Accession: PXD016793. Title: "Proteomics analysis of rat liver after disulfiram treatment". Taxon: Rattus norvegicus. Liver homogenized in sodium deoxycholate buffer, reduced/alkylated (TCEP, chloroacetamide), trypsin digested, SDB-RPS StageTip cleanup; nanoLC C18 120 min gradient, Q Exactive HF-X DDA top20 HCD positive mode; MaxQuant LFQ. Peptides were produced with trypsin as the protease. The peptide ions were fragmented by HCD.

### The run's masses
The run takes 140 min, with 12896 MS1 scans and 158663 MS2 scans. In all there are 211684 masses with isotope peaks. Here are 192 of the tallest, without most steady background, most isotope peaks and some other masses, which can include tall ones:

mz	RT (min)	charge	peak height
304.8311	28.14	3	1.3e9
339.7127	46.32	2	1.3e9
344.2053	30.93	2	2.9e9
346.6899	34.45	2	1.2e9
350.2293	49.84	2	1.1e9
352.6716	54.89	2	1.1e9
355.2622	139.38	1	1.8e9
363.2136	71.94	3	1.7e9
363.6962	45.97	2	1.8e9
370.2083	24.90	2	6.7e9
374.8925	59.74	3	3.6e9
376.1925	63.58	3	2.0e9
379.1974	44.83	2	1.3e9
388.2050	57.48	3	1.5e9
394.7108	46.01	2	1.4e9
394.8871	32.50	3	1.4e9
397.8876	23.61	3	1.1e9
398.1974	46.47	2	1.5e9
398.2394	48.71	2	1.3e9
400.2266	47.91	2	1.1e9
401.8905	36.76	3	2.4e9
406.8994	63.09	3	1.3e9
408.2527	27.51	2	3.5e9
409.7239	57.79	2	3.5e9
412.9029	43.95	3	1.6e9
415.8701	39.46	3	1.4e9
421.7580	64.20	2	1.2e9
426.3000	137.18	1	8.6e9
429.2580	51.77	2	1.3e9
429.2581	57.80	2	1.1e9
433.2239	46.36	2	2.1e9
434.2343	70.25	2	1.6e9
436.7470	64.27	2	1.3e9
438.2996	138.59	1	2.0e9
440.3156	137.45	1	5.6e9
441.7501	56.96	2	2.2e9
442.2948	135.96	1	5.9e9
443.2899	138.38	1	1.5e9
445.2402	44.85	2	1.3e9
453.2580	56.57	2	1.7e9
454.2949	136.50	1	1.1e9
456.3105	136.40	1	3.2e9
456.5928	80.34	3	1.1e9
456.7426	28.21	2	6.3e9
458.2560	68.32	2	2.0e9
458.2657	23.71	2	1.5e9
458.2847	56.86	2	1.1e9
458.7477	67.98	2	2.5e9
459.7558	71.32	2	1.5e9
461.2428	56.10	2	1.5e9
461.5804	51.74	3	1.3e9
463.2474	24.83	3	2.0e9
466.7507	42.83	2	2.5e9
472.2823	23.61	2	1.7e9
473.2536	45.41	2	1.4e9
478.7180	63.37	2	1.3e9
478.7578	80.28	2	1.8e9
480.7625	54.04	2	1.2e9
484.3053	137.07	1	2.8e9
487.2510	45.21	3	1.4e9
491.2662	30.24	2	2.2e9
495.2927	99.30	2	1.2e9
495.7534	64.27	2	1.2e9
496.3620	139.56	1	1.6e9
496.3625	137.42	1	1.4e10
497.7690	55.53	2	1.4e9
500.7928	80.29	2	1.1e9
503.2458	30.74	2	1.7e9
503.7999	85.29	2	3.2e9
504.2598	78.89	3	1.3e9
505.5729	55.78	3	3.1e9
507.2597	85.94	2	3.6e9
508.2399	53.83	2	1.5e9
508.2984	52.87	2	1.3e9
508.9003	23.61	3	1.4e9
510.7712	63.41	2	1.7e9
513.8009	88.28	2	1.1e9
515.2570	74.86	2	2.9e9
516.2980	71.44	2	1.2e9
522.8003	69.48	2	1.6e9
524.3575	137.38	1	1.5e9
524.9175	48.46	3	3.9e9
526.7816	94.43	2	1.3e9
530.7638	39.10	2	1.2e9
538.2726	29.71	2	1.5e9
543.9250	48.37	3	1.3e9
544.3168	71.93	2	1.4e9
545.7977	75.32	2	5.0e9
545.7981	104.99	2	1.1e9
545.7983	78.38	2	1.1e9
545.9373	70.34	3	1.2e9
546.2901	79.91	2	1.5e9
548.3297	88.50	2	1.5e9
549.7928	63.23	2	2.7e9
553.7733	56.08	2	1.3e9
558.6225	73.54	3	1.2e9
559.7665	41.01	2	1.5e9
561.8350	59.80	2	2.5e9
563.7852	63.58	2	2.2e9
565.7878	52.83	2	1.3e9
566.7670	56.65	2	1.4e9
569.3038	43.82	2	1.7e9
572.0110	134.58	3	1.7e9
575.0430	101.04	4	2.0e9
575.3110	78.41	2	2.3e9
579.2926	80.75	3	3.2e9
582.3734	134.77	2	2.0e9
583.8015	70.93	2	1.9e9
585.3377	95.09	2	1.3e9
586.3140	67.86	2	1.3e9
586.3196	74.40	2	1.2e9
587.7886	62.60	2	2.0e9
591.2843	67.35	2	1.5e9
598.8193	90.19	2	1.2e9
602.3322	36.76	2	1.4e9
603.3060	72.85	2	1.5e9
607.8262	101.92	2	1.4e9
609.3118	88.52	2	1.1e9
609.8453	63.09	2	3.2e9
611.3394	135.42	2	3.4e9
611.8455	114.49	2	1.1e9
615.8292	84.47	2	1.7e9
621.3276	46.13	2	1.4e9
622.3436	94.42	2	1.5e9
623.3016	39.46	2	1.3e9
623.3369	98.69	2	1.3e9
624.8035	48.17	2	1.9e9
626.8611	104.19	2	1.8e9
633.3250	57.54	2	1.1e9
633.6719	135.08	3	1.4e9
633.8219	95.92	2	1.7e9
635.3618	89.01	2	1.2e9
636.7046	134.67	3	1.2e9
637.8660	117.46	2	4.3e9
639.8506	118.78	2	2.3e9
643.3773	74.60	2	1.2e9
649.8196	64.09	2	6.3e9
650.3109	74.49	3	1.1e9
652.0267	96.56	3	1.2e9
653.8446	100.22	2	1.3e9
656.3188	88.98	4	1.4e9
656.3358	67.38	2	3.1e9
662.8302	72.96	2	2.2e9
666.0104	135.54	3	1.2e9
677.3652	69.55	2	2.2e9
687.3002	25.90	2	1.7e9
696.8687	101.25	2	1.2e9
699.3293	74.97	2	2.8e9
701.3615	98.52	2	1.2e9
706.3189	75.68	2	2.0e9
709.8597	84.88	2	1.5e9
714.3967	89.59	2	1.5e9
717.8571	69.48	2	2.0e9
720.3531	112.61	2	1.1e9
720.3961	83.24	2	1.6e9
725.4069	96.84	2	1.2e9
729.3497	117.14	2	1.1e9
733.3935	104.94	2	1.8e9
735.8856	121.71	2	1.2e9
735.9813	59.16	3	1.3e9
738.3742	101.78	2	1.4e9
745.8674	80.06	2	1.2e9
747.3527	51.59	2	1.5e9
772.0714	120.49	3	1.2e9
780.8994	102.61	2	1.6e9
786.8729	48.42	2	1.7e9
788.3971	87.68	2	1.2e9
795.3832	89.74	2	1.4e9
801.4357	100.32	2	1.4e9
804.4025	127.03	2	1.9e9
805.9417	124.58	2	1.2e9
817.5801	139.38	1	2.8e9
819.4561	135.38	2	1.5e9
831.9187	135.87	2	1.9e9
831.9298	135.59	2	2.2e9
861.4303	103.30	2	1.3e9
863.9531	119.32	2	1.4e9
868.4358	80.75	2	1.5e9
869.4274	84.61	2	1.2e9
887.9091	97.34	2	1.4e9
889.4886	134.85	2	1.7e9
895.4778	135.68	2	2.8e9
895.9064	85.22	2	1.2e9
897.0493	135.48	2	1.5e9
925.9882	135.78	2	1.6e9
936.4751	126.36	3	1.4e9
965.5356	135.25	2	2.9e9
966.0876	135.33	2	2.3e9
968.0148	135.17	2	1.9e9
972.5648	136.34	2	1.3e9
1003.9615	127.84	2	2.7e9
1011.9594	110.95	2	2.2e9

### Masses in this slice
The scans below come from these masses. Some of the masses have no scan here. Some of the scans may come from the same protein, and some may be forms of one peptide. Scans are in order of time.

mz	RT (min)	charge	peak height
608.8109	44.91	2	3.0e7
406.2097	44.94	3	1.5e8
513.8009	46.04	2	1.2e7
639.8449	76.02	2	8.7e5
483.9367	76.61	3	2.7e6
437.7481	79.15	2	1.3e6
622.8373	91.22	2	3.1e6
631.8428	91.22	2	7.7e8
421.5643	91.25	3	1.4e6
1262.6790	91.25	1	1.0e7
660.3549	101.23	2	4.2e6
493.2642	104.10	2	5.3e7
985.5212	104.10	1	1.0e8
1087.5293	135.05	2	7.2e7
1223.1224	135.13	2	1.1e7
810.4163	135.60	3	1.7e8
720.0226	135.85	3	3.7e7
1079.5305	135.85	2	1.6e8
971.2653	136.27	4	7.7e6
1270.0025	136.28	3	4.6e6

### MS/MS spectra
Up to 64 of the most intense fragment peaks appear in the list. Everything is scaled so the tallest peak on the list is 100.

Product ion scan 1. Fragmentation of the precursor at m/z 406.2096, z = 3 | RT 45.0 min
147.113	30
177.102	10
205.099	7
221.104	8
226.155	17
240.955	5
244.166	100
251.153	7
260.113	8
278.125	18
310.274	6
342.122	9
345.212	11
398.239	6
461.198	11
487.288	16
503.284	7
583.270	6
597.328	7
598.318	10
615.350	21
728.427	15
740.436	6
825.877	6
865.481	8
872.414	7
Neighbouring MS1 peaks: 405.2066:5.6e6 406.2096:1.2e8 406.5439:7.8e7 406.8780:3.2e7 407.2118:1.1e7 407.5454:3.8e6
Identified fragments: 147.113 is y(1) +K, 244.166 is y(2) +P, 345.212 is y(3) +T, 487.288 is y(5) +AA, 615.350 is y(6) +Q, 728.427 is y(7) +L, 865.481 is y(8) +H, 205.099 is b(2) +FG, 872.414 is b(8), 226.155 is y(2)-H2O, 398.239 is y(4)-H2O, 597.328 is y(6)-H2O, 598.318 is y(6)-NH3, 177.102 is a(2), 342.122 is GM(ox)H internal
Sequence: FGM(ox)HLQAATPK
Estimated confidence: confident

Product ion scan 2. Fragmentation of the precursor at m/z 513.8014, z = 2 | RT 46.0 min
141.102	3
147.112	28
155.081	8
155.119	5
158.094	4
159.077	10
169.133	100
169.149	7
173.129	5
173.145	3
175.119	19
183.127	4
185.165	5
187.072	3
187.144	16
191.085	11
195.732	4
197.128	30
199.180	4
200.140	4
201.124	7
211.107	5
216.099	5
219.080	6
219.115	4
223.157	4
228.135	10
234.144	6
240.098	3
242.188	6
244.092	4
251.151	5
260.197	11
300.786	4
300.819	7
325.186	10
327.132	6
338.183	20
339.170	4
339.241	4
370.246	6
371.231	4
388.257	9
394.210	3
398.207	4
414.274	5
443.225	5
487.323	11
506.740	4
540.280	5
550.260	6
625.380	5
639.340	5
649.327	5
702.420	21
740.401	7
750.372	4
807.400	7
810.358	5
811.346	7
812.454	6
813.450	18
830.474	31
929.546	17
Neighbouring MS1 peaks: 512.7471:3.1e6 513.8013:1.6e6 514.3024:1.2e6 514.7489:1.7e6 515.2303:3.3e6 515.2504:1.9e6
Identified fragments: 147.112 is y(1) +K, 260.197 is y(2) +L, 388.257 is y(3) +Q, 487.323 is y(4) +V, 702.420 is y(6) +SQ, 830.474 is y(7) +Q, 929.546 is y(8) +V, 197.128 is b(2) +PV, 325.186 is b(3) +Q, 540.280 is b(5) +SQ, 639.340 is b(6) +V, 242.188 is y(2)-H2O, 370.246 is y(3)-H2O, 371.231 is y(3)-NH3, 812.454 is y(7)-H2O, 813.450 is y(7)-NH3, 394.210 is b(4)-H2O, 750.372 is b(7)-NH3, 169.133 is a(2), 200.140 is VQ-CO internal, 216.099 is QS internal, 228.135 is VQ internal, 443.225 is VQSQ internal
Sequence: PVQSQVQLK
Estimated confidence: confident

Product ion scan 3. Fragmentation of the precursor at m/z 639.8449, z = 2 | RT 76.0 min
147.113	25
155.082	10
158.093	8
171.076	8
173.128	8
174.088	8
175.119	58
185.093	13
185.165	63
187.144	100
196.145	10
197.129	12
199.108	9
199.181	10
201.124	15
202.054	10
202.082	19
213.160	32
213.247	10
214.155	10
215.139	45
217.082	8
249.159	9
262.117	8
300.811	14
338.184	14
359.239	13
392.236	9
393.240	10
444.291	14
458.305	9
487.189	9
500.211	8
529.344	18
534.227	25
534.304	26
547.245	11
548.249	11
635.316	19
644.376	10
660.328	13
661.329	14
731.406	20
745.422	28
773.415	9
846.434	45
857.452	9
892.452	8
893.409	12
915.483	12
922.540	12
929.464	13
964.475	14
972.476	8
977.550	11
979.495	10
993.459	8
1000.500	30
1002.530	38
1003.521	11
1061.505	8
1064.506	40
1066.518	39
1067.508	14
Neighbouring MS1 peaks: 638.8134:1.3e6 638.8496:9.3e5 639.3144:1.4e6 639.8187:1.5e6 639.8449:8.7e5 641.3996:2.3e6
Identified fragments: 175.119 is y(1) +R, 359.239 is y(3) +LA, 458.305 is y(4) +V, 529.344 is y(5) +A, 644.376 is y(6) +D, 745.422 is y(7) +T, 892.452 is y(8) +M(ox), 979.495 is y(9) +S, 1066.518 is y(10) +S, 213.160 is b(2) +VL, 635.316 is b(6), 158.093 is y(1)-NH3, 915.483 is y(9)-CH4SO, 185.165 is a(2)
Sequence: VLSSM(ox)TDAVLAR
Estimated confidence: probable

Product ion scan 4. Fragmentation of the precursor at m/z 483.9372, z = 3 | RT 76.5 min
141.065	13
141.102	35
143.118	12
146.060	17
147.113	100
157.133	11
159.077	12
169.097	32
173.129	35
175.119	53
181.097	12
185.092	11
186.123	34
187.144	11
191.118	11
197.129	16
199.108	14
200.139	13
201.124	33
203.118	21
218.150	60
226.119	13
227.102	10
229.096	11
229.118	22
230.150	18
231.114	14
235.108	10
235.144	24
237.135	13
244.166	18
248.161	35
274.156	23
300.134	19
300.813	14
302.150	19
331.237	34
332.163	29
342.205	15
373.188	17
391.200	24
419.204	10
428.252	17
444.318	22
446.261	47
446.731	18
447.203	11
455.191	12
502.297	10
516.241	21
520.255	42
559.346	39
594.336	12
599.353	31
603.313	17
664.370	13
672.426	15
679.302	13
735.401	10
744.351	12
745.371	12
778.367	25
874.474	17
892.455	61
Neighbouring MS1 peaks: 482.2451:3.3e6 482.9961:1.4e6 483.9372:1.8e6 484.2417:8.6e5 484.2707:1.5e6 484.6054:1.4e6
Identified fragments: 147.113 is y(1) +K, 218.150 is y(2) +A, 331.237 is y(3) +L, 444.318 is y(4) +I, 559.346 is y(5) +D, 672.426 is y(6) +L, 594.336 is y(10)++, 778.367 is b(6), 200.139 is y(2)-H2O, 201.124 is y(2)-NH3, 235.144 is a(2), 342.205 is LDI internal, 516.241 is K(cam)QSD internal
Sequence: VYK(cam)QSDLDILAK
Estimated confidence: likely
Alternatives: (cam)-VYKQSDLDILAK [unlikely]

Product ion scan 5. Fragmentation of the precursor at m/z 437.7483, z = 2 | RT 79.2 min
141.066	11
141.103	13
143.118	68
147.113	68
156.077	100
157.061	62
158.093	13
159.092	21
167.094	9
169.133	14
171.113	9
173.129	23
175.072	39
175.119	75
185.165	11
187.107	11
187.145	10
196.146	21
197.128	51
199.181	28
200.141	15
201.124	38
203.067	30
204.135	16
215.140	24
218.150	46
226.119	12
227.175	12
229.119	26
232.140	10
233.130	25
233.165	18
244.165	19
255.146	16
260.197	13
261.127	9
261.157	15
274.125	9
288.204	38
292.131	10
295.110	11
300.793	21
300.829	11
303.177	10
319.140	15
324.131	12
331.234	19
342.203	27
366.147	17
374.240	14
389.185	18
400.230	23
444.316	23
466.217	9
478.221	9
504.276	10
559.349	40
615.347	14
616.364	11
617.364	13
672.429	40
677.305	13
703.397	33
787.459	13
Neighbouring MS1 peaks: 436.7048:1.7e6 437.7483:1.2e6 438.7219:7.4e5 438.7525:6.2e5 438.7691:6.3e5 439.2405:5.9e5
Identified fragments: 147.113 is y(1) +K, 218.150 is y(2) +A, 331.234 is y(3) +L, 444.316 is y(4) +I, 559.349 is y(5) +D, 672.429 is y(6) +L, 787.459 is y(7) +D, 203.067 is b(2) +SD, 200.141 is y(2)-H2O, 201.124 is y(2)-NH3, 175.072 is a(2), 342.203 is LDI internal
Sequence: SDLDILAK
Estimated confidence: confident

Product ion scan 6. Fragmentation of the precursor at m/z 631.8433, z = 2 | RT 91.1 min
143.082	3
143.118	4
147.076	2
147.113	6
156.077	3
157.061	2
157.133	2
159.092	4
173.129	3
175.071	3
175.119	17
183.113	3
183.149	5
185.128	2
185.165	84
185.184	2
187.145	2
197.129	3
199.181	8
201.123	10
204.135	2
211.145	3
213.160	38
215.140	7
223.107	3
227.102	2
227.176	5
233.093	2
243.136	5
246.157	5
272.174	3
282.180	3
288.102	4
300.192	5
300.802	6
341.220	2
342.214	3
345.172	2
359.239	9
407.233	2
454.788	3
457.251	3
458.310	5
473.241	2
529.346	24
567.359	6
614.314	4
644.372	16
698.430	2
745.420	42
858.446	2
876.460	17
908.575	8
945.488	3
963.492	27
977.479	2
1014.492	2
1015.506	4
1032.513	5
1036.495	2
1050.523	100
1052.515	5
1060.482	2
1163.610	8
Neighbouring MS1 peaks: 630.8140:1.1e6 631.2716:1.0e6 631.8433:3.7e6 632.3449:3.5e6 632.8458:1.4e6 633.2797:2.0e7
Compared with scan 3, this peptide measures about 16.00 Da lighter. Shared peaks include scan 3's b(2), y(1), y(3), y(4), y(5), y(6) and y(7). Moved by the same mass: scan 3's y(8) to 876.460, y(9) to 963.492, y(10) to 1050.523.
Identified fragments: 175.119 is y(1) +R, 246.157 is y(2) +A, 359.239 is y(3) +L, 458.310 is y(4) +V, 529.346 is y(5) +A, 644.372 is y(6) +D, 745.420 is y(7) +T, 876.460 is y(8) +M, 963.492 is y(9) +S, 1050.523 is y(10) +S, 1163.610 is y(11) +L, 213.160 is b(2) +VL, 300.192 is b(3) +S, 342.214 is y(3)-NH3, 858.446 is y(8)-H2O, 945.488 is y(9)-H2O, 473.241 is y(9)-H2O++, 1032.513 is y(10)-H2O, 282.180 is b(3)-H2O, 185.165 is a(2), 147.076 is SS-CO internal, 157.061 is SS-H2O internal, 157.133 is LA-CO internal, 173.129 is LS-CO internal, 175.071 is SS internal, 183.113 is LS-H2O internal, 185.128 is LA internal, 201.123 is LS internal, 233.093 is MT internal
Sequence: VLSSMTDAVLAR
Estimated confidence: confident

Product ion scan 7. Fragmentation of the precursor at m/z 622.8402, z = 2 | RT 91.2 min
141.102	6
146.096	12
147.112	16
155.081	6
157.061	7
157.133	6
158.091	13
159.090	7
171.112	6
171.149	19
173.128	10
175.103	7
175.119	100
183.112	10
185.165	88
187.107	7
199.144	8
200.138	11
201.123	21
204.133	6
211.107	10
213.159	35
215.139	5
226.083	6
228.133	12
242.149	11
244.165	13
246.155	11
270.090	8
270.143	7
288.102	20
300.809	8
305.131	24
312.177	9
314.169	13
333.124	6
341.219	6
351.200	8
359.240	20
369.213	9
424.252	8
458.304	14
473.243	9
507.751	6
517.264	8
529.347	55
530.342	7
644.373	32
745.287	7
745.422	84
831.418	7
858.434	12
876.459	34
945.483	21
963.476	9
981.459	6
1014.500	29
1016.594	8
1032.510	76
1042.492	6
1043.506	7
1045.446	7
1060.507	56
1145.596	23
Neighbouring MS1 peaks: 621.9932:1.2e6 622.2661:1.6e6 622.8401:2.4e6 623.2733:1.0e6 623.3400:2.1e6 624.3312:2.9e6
Against scan 6, this peptide measures about 18.01 Da lighter. Recurring here: scan 6's y(1), y(2), y(3), y(4), y(5), y(6), y(7) and y(8). Shifted by that mass: scan 6's y(9) to 945.483, y(10) to 1032.510, y(11) to 1145.596.
Identified fragments: 175.119 is y(1) +R, 246.155 is y(2) +A, 359.240 is y(3) +L, 458.304 is y(4) +V, 529.347 is y(5) +A, 644.373 is y(6) +D, 745.422 is y(7) +T, 876.459 is y(8) +M, 945.483 is y(9) +S(-h2o), 473.243 is y(9)++, 1032.510 is y(10) +S, 1145.596 is y(11) +L, 213.159 is b(2) +VL, 369.213 is b(4) +SS(-h2o), 158.091 is y(1)-NH3, 1014.500 is y(10)-H2O, 507.751 is y(10)-H2O++, 351.200 is b(4)-H2O, 185.165 is a(2), 341.219 is a(4), 157.061 is SS(-h2o) internal, 171.112 is AV internal, 173.128 is LS-CO internal, 183.112 is LS-H2O internal, 201.123 is LS internal, 270.090 is SS(-h2o)M-H2O internal, 270.143 is LSS(-h2o) internal, 288.102 is SS(-h2o)M internal
Sequence: VLSS(-h2o)MTDAVLAR
Estimated confidence: probable

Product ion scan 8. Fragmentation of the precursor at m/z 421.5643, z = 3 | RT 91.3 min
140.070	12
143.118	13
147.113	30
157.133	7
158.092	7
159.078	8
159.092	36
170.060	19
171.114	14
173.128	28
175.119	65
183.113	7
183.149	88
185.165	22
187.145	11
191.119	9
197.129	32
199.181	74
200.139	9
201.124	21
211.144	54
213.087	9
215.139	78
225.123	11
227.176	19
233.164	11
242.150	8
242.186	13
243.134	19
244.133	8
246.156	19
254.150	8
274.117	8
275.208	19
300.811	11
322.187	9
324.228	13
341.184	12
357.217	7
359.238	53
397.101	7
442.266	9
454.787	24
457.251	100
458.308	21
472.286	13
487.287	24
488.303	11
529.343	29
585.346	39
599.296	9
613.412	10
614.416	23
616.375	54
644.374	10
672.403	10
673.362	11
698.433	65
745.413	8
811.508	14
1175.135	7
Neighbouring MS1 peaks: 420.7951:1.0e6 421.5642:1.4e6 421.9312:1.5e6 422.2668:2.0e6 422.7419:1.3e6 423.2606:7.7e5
Same neutral mass as scan 6, at another charge and at about the same time. Recurring here: scan 6's y(1), y(2), y(3), y(4), y(5), y(6) and y(7).
Identified fragments: 175.119 is y(1) +R, 246.156 is y(2) +A, 359.238 is y(3) +L, 458.308 is y(4) +V, 529.343 is y(5) +A, 644.374 is y(6) +D, 745.413 is y(7) +T, 158.092 is y(1)-NH3, 185.165 is a(2)
Sequence: VLSSMTDAVLAR
Estimated confidence: confident

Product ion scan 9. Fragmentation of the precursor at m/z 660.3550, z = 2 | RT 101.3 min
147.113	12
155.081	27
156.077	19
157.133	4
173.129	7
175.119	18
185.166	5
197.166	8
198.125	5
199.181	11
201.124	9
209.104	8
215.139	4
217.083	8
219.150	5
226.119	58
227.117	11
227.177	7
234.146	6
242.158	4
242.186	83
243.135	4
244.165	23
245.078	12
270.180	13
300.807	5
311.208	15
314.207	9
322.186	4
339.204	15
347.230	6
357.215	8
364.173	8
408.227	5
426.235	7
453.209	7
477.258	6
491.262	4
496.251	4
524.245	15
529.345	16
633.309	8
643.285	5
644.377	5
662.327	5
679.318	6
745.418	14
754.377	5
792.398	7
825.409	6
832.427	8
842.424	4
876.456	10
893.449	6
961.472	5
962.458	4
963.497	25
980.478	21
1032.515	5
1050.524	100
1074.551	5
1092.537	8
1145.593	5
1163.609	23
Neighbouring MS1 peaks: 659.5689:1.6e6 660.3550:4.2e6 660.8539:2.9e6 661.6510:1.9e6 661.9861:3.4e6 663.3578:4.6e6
Against scan 6, this peptide measures about 57.02 Da heavier. The peaks in common include scan 6's y(1), y(5), y(6), y(7), y(8), y(9), y(10) and y(11). Shifted by that mass: that scan's b(2) to 270.180, b(3) to 357.215.
Identified fragments: 175.119 is y(1) +R, 529.345 is y(5), 644.377 is y(6) +D, 745.418 is y(7) +T, 876.456 is y(8) +M, 963.497 is y(9) +S, 1050.524 is y(10) +S, 1163.609 is y(11) +L, 270.180 is b(2) +(cam)-VL, 357.215 is b(3) +S, 961.472 is b(9), 1074.551 is b(10) +L, 1145.593 is b(11) +A, 1032.515 is y(10)-H2O, 339.204 is b(3)-H2O, 426.235 is b(4)-H2O, 242.186 is a(2), 173.129 is LS-CO internal, 201.124 is LS internal, 217.083 is TD internal
Sequence: (cam)-VLSSMTDAVLAR
Estimated confidence: likely

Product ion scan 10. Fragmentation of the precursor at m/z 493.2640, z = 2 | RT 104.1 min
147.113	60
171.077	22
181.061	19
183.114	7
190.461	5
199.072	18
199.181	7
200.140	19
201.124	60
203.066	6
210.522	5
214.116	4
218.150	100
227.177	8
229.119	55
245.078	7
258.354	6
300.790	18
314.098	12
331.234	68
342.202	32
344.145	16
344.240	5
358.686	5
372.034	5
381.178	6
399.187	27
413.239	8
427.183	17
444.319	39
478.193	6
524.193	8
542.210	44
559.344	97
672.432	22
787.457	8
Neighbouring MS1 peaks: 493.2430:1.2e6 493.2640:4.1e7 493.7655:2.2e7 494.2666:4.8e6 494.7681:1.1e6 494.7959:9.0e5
Against scan 5, the neutral mass is about 111.03 Da heavier. Shared peaks include scan 5's y(1), y(2), y(3), y(4), y(5), y(6) and y(7). Moved by the same mass: that scan's b(2) to 314.098 (b(3) here).
Identified fragments: 147.113 is y(1) +K, 218.150 is y(2) +A, 331.234 is y(3) +L, 444.319 is y(4) +I, 559.344 is y(5) +D, 672.432 is y(6) +L, 787.457 is y(7) +D, 199.072 is b(2) +(pyro)-QS, 314.098 is b(3) +D, 427.183 is b(4) +L, 542.210 is b(5) +D, 200.140 is y(2)-H2O, 201.124 is y(2)-NH3, 181.061 is b(2)-H2O, 171.077 is a(2), 399.187 is a(4), 199.181 is IL-CO internal, 203.066 is SD internal, 227.177 is IL internal, 229.119 is DL internal, 342.202 is LDI internal, 344.145 is DLD internal, 413.239 is DILA internal
Sequence: (pyro)-QSDLDILAK
Estimated confidence: confident

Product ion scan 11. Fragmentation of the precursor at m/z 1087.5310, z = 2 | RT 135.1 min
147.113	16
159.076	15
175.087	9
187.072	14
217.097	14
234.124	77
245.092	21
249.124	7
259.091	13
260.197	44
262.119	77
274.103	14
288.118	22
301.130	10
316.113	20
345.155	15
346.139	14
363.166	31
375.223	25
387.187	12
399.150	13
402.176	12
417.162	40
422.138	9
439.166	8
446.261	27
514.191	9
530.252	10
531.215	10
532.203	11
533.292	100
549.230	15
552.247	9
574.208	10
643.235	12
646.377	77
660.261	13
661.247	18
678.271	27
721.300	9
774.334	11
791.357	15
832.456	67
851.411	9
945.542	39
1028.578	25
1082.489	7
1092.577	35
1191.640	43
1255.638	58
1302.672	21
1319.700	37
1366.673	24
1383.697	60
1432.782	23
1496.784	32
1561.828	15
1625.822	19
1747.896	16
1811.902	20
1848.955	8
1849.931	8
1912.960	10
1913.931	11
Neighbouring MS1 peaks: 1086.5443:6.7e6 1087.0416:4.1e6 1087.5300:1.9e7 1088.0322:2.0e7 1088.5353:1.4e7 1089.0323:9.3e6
Identified fragments: 147.113 is y(1) +K, 260.197 is y(2) +L, 375.223 is y(3) +D, 446.261 is y(4) +A, 533.292 is y(5) +S, 646.377 is y(6) +L, 832.456 is y(7) +W, 945.542 is y(8) +L, 1092.577 is y(9) +M(ox), 1255.638 is y(10) +Y, 1383.697 is y(11) +Q, 1496.784 is y(12) +I, 1625.822 is y(13) +E, 1811.902 is y(15) +GE, 262.119 is b(2) +NF, 363.166 is b(3) +T, 549.230 is b(5) +GE, 678.271 is b(6) +E, 791.357 is b(7) +I, 1082.489 is b(9) +QY, 1028.578 is y(9)-CH4SO, 1191.640 is y(10)-CH4SO, 1319.700 is y(11)-CH4SO, 1366.673 is y(11)-NH3, 1432.782 is y(12)-CH4SO, 1561.828 is y(13)-CH4SO, 1747.896 is y(15)-CH4SO, 245.092 is b(2)-NH3, 345.155 is b(3)-H2O, 346.139 is b(3)-NH3, 402.176 is b(4)-H2O, 531.215 is b(5)-H2O, 532.203 is b(5)-NH3, 660.261 is b(6)-H2O, 661.247 is b(6)-NH3, 774.334 is b(7)-NH3, 234.124 is a(2), 159.076 is TG internal, 187.072 is GE internal, 249.124 is FT internal, 259.091 is EE internal, 274.103 is SAD internal, 288.118 is TGE internal, 316.113 is GEE internal, 387.187 is LSAD internal, 417.162 is TGEE internal, 439.166 is QYM(ox) internal, 552.247 is IQYM(ox) internal
Sequence: NFTGEEIQYM(ox)LWLSADLK
Estimated confidence: confident

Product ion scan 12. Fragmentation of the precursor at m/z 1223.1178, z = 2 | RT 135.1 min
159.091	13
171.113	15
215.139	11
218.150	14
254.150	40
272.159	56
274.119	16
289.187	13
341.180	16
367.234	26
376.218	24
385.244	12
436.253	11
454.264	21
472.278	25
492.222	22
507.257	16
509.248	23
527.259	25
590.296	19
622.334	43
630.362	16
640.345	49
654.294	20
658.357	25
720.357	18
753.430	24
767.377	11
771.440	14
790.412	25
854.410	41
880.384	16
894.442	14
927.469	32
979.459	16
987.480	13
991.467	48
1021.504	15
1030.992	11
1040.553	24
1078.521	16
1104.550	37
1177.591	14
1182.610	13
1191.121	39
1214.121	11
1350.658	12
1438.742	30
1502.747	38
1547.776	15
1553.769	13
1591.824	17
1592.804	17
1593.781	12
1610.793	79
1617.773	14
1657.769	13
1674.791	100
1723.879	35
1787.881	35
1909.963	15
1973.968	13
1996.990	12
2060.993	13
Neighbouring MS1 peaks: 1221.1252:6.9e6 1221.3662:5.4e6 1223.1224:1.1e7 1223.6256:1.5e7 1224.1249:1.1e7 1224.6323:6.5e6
Identified fragments: 218.150 is y(2) +AK, 289.187 is y(3) +A, 376.218 is y(4) +S, 507.257 is y(5) +M, 654.294 is y(6) +M(ox), 767.377 is y(7) +I, 854.410 is y(8) +S, 991.467 is y(9) +H, 1104.550 is y(10) +L, 1502.747 is y(14), 1617.773 is y(15) +D, 1674.791 is y(16) +G, 1787.881 is y(17) +I, 894.442 is y(17)++, 1973.968 is y(18) +W, 987.480 is y(18)++, 2060.993 is y(19) +S, 1030.992 is y(19)++, 171.113 is b(2) +GL, 272.159 is b(3) +T, 385.244 is b(4) +L, 472.278 is b(5) +S, 658.357 is b(6) +W, 771.440 is b(7) +I, 1591.824 is b(15), 590.296 is y(6)-CH4SO, 790.412 is y(8)-CH4SO, 927.469 is y(9)-CH4SO, 1040.553 is y(10)-CH4SO, 1438.742 is y(14)-CH4SO, 1553.769 is y(15)-CH4SO, 1610.793 is y(16)-CH4SO, 1657.769 is y(16)-NH3, 1723.879 is y(17)-CH4SO, 1909.963 is y(18)-CH4SO, 1996.990 is y(19)-CH4SO, 1078.521 is y(20)-H2O++, 254.150 is b(3)-H2O, 367.234 is b(4)-H2O, 454.264 is b(5)-H2O, 640.345 is b(6)-H2O, 753.430 is b(7)-H2O, 630.362 is a(6), 1191.121 is prec-CH4SO++, 1214.121 is prec-H2O++, 215.139 is LT internal, 274.119 is SW internal, 159.091 is immonium W
Sequence: GLTLSWIGDGNNILHSIM(ox)MSAAK
Estimated confidence: probable

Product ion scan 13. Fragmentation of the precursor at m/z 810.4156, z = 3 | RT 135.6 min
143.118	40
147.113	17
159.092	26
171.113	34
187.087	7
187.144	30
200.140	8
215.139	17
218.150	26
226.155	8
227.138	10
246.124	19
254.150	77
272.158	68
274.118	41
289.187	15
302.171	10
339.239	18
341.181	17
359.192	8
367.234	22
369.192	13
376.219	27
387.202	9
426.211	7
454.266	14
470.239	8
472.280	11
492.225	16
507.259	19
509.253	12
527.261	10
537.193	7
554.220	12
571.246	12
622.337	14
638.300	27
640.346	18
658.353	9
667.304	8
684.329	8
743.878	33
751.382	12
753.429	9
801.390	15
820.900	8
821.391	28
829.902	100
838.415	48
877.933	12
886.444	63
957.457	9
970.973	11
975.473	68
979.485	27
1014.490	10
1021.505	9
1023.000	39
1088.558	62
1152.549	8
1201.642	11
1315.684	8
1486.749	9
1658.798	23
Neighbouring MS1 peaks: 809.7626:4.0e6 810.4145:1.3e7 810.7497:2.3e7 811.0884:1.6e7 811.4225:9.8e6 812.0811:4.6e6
Compared with scan 12, the neutral mass is about 16.00 Da lighter. Recurring here: scan 12's b(2), b(3), b(5), b(6), y(2), y(3), y(4) and y(5). Moved by the same mass: that scan's y(6) to 638.300, y(7) to 751.382, y(8) to 838.415, y(9) to 975.473, y(10) to 1088.558.
Identified fragments: 147.113 is y(1) +K, 218.150 is y(2) +A, 289.187 is y(3) +A, 376.219 is y(4) +S, 507.259 is y(5) +M, 638.300 is y(6) +M, 751.382 is y(7) +I, 838.415 is y(8) +S, 975.473 is y(9) +H, 1088.558 is y(10) +L, 1201.642 is y(11) +I, 1315.684 is y(12) +N, 1486.749 is y(14) +GN, 743.878 is y(14)++, 801.390 is y(15)++ +D, 1658.798 is y(16) +G, 829.902 is y(16)++, 886.444 is y(17)++ +I, 979.485 is y(18)++ +W, 1023.000 is y(19)++ +S, 171.113 is b(2) +GL, 272.158 is b(3) +T, 472.280 is b(5) +LS, 658.353 is b(6) +W, 200.140 is y(2)-H2O, 359.192 is y(4)-NH3, 821.391 is y(8)-NH3, 957.457 is y(9)-H2O, 820.900 is y(16)-H2O++, 877.933 is y(17)-NH3++, 970.973 is y(18)-NH3++, 1014.490 is y(19)-NH3++, 254.150 is b(3)-H2O, 367.234 is b(4)-H2O, 454.266 is b(5)-H2O, 640.346 is b(6)-H2O, 753.429 is b(7)-H2O, 143.118 is a(2), 187.144 is LT-CO internal, 215.139 is LT internal, 246.124 is SW-CO internal, 274.118 is SW internal, 302.171 is TLS internal, 369.192 is LSW-H2O internal, 387.202 is LSW internal, 159.092 is immonium W
Sequence: GLTLSWIGDGNNILHSIMMSAAK
Estimated confidence: confident

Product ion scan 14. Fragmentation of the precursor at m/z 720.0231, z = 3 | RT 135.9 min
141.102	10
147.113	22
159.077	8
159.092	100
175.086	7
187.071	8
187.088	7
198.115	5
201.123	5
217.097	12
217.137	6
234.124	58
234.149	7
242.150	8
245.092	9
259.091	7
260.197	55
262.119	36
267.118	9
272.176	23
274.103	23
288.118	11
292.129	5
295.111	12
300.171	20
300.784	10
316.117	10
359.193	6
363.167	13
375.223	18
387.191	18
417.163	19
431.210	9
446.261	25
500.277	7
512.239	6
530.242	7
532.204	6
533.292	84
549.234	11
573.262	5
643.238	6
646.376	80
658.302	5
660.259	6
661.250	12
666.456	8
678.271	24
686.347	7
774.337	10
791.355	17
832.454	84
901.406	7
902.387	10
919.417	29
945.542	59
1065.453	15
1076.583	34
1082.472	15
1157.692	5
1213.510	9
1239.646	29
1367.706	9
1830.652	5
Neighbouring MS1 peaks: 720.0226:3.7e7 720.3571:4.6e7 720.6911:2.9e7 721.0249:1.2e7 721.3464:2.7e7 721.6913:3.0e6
Compared with scan 11, the neutral mass is about 16.00 Da lighter. Recurring here: that scan's y(1), y(2), y(3), y(4), y(5), y(6), y(7) and y(8). Shifted by that mass: scan 11's y(9) to 1076.583, y(10) to 1239.646, y(11) to 1367.706.
Identified fragments: 147.113 is y(1) +K, 260.197 is y(2) +L, 375.223 is y(3) +D, 446.261 is y(4) +A, 533.292 is y(5) +S, 646.376 is y(6) +L, 832.454 is y(7) +W, 945.542 is y(8) +L, 1076.583 is y(9) +M, 1239.646 is y(10) +Y, 1367.706 is y(11) +Q, 262.119 is b(2) +NF, 363.167 is b(3) +T, 549.234 is b(5) +GE, 678.271 is b(6) +E, 791.355 is b(7) +I, 919.417 is b(8) +Q, 1082.472 is b(9) +Y, 1213.510 is b(10) +M, 245.092 is b(2)-NH3, 532.204 is b(5)-NH3, 660.259 is b(6)-H2O, 661.250 is b(6)-NH3, 774.337 is b(7)-NH3, 901.406 is b(8)-H2O, 902.387 is b(8)-NH3, 1065.453 is b(9)-NH3, 234.124 is a(2), 159.077 is TG internal, 187.071 is GE internal, 201.123 is LS internal, 242.150 is IQ internal, 259.091 is EE internal, 267.118 is YM-CO internal, 272.176 is LW-CO internal, 274.103 is SAD internal, 288.118 is TGE internal, 292.129 is QY internal, 295.111 is YM internal, 300.171 is LW internal, 417.163 is TGEE internal, 431.210 is MLW internal, 159.092 is immonium W
Sequence: NFTGEEIQYMLWLSADLK
Estimated confidence: confident

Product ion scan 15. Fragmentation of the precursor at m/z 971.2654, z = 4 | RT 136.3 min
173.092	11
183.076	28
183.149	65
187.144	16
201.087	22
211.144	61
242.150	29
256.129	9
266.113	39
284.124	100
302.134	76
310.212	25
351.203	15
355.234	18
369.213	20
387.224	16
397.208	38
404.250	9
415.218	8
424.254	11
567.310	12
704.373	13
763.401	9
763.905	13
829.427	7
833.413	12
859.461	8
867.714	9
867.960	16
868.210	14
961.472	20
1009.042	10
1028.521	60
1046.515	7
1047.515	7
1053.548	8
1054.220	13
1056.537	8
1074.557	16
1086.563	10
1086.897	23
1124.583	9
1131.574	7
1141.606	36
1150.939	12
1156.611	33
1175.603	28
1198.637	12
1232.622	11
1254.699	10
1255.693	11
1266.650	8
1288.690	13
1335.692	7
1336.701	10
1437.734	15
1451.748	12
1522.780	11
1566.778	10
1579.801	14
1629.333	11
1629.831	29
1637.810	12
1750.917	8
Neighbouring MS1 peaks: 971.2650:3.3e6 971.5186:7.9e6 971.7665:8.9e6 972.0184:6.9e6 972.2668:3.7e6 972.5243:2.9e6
Identified fragments: 404.250 is y(4), 567.310 is y(5) +Y, 704.373 is y(6) +H, 833.413 is y(7) +E, 961.472 is y(8) +Q, 1074.557 is y(9) +L, 1175.603 is y(10) +T, 1288.690 is y(11) +L, 1451.748 is y(12) +Y, 1566.778 is y(13) +D, 1637.810 is y(14) +A, 1750.917 is y(15) +L, 1198.637 is y(20)++, 1336.701 is y(22)++ +LY, 1437.734 is y(24)++ +SD, 1522.780 is y(26)++ +GL, 1579.801 is y(27)++ +N, 1053.548 is y(27)+++, 1629.333 is y(28)++ +V, 1086.563 is y(28)+++, 1156.611 is y(30)+++ +PI, 201.087 is b(2) +EA, 302.134 is b(3) +T, 415.218 is b(4) +I, 387.224 is y(4)-NH3, 1056.537 is y(9)-H2O, 183.076 is b(2)-H2O, 284.124 is b(3)-H2O, 397.208 is b(4)-H2O, 173.092 is a(2), 183.149 is IP-CO internal, 211.144 is IP internal, 242.150 is IQ internal, 310.212 is PIV internal, 355.234 is IQI internal, 424.254 is PIVN internal, 1086.897 is y(28)+++ iso1, 1629.831 is y(28)++ iso1
Sequence: EATIPIVNGLSDLYH(cam)PIQILADYLTLQEHYGSLK
Estimated confidence: likely

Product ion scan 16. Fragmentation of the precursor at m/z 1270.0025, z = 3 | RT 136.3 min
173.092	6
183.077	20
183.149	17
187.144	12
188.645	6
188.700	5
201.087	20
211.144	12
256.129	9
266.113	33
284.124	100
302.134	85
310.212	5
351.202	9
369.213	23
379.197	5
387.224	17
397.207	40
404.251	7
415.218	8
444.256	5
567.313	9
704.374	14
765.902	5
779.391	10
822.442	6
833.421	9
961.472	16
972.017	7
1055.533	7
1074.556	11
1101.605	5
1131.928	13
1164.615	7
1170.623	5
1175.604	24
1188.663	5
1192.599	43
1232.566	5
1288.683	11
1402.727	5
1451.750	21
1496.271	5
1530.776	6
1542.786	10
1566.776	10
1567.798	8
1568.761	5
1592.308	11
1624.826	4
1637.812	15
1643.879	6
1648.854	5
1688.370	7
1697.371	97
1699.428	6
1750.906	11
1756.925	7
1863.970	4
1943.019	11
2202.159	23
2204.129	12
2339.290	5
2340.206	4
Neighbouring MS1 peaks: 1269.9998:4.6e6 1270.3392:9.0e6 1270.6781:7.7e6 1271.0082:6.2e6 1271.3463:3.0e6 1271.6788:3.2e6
Identified fragments: 404.251 is y(4), 567.313 is y(5) +Y, 704.374 is y(6) +H, 833.421 is y(7) +E, 961.472 is y(8) +Q, 1074.556 is y(9) +L, 1175.604 is y(10) +T, 1288.683 is y(11) +L, 1451.750 is y(12) +Y, 1566.776 is y(13) +D, 1637.812 is y(14) +A, 1750.906 is y(15) +L, 1863.970 is y(16) +I, 2202.159 is y(19) +PIQ, 1101.605 is y(19)++, 1542.786 is y(27)++, 1592.308 is y(28)++ +V, 1648.854 is y(29)++ +I, 1697.371 is y(30)++ +P, 201.087 is b(2) +EA, 302.134 is b(3) +T, 415.218 is b(4) +I, 387.224 is y(4)-NH3, 1688.370 is y(30)-H2O++, 183.077 is b(2)-H2O, 284.124 is b(3)-H2O, 397.207 is b(4)-H2O, 2340.206 is b(22)-NH3, 1170.623 is b(22)-NH3++, 173.092 is a(2), 183.149 is IP-CO internal, 211.144 is IP internal, 310.212 is PIV internal
Sequence: EATIPIVN(-nh3)GLSDLYHPIQILADYLTLQEHYGSLK
Estimated confidence: possible

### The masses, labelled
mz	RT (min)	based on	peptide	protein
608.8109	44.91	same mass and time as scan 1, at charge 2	FGM(ox)HLQAATPK	Otc
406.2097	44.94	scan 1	FGM(ox)HLQAATPK	Otc
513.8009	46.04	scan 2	PVQSQVQLK	Otc
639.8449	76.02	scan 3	VLSSM(ox)TDAVLAR	Otc
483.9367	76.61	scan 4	VYK(cam)QSDLDILAK (uncertain)	Otc, if the peptide is right
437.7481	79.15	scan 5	SDLDILAK	Otc
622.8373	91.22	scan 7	VLSS(-h2o)MTDAVLAR	Otc
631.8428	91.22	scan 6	VLSSMTDAVLAR	Otc
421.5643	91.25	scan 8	VLSSMTDAVLAR	Otc
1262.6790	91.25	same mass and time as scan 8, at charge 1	VLSSMTDAVLAR	Otc
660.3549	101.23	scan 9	(cam)-VLSSMTDAVLAR (uncertain)	Otc, if the peptide is right
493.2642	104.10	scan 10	(pyro)-QSDLDILAK	Otc
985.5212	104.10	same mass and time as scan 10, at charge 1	(pyro)-QSDLDILAK	Otc
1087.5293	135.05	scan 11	NFTGEEIQYM(ox)LWLSADLK	Otc
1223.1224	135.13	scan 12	GLTLSWIGDGNNILHSIM(ox)MSAAK	Otc
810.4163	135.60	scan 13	GLTLSWIGDGNNILHSIMMSAAK	Otc
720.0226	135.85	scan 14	NFTGEEIQYMLWLSADLK	Otc
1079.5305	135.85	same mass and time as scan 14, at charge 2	NFTGEEIQYMLWLSADLK	Otc
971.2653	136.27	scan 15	EATIPIVNGLSDLYH(cam)PIQILADYLTLQEHYGSLK (uncertain)	Otc, if the peptide is right
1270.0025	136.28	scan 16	EATIPIVN(-nh3)GLSDLYHPIQILADYLTLQEHYGSLK (uncertain)	Otc, if the peptide is right

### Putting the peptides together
- Scans 1, 2, 3, 5, 6, 7, 8, 10, 11, 12, 13 and 14: 7 peptides of Ornithine transcarbamylase, mitochondrial (Otc, P00481). These scans cover residues 30-38, 47-64, 130-141, 145-153 and 188-221 of its 354 residues. Scans 4, 9, 15 and 16 may belong here too.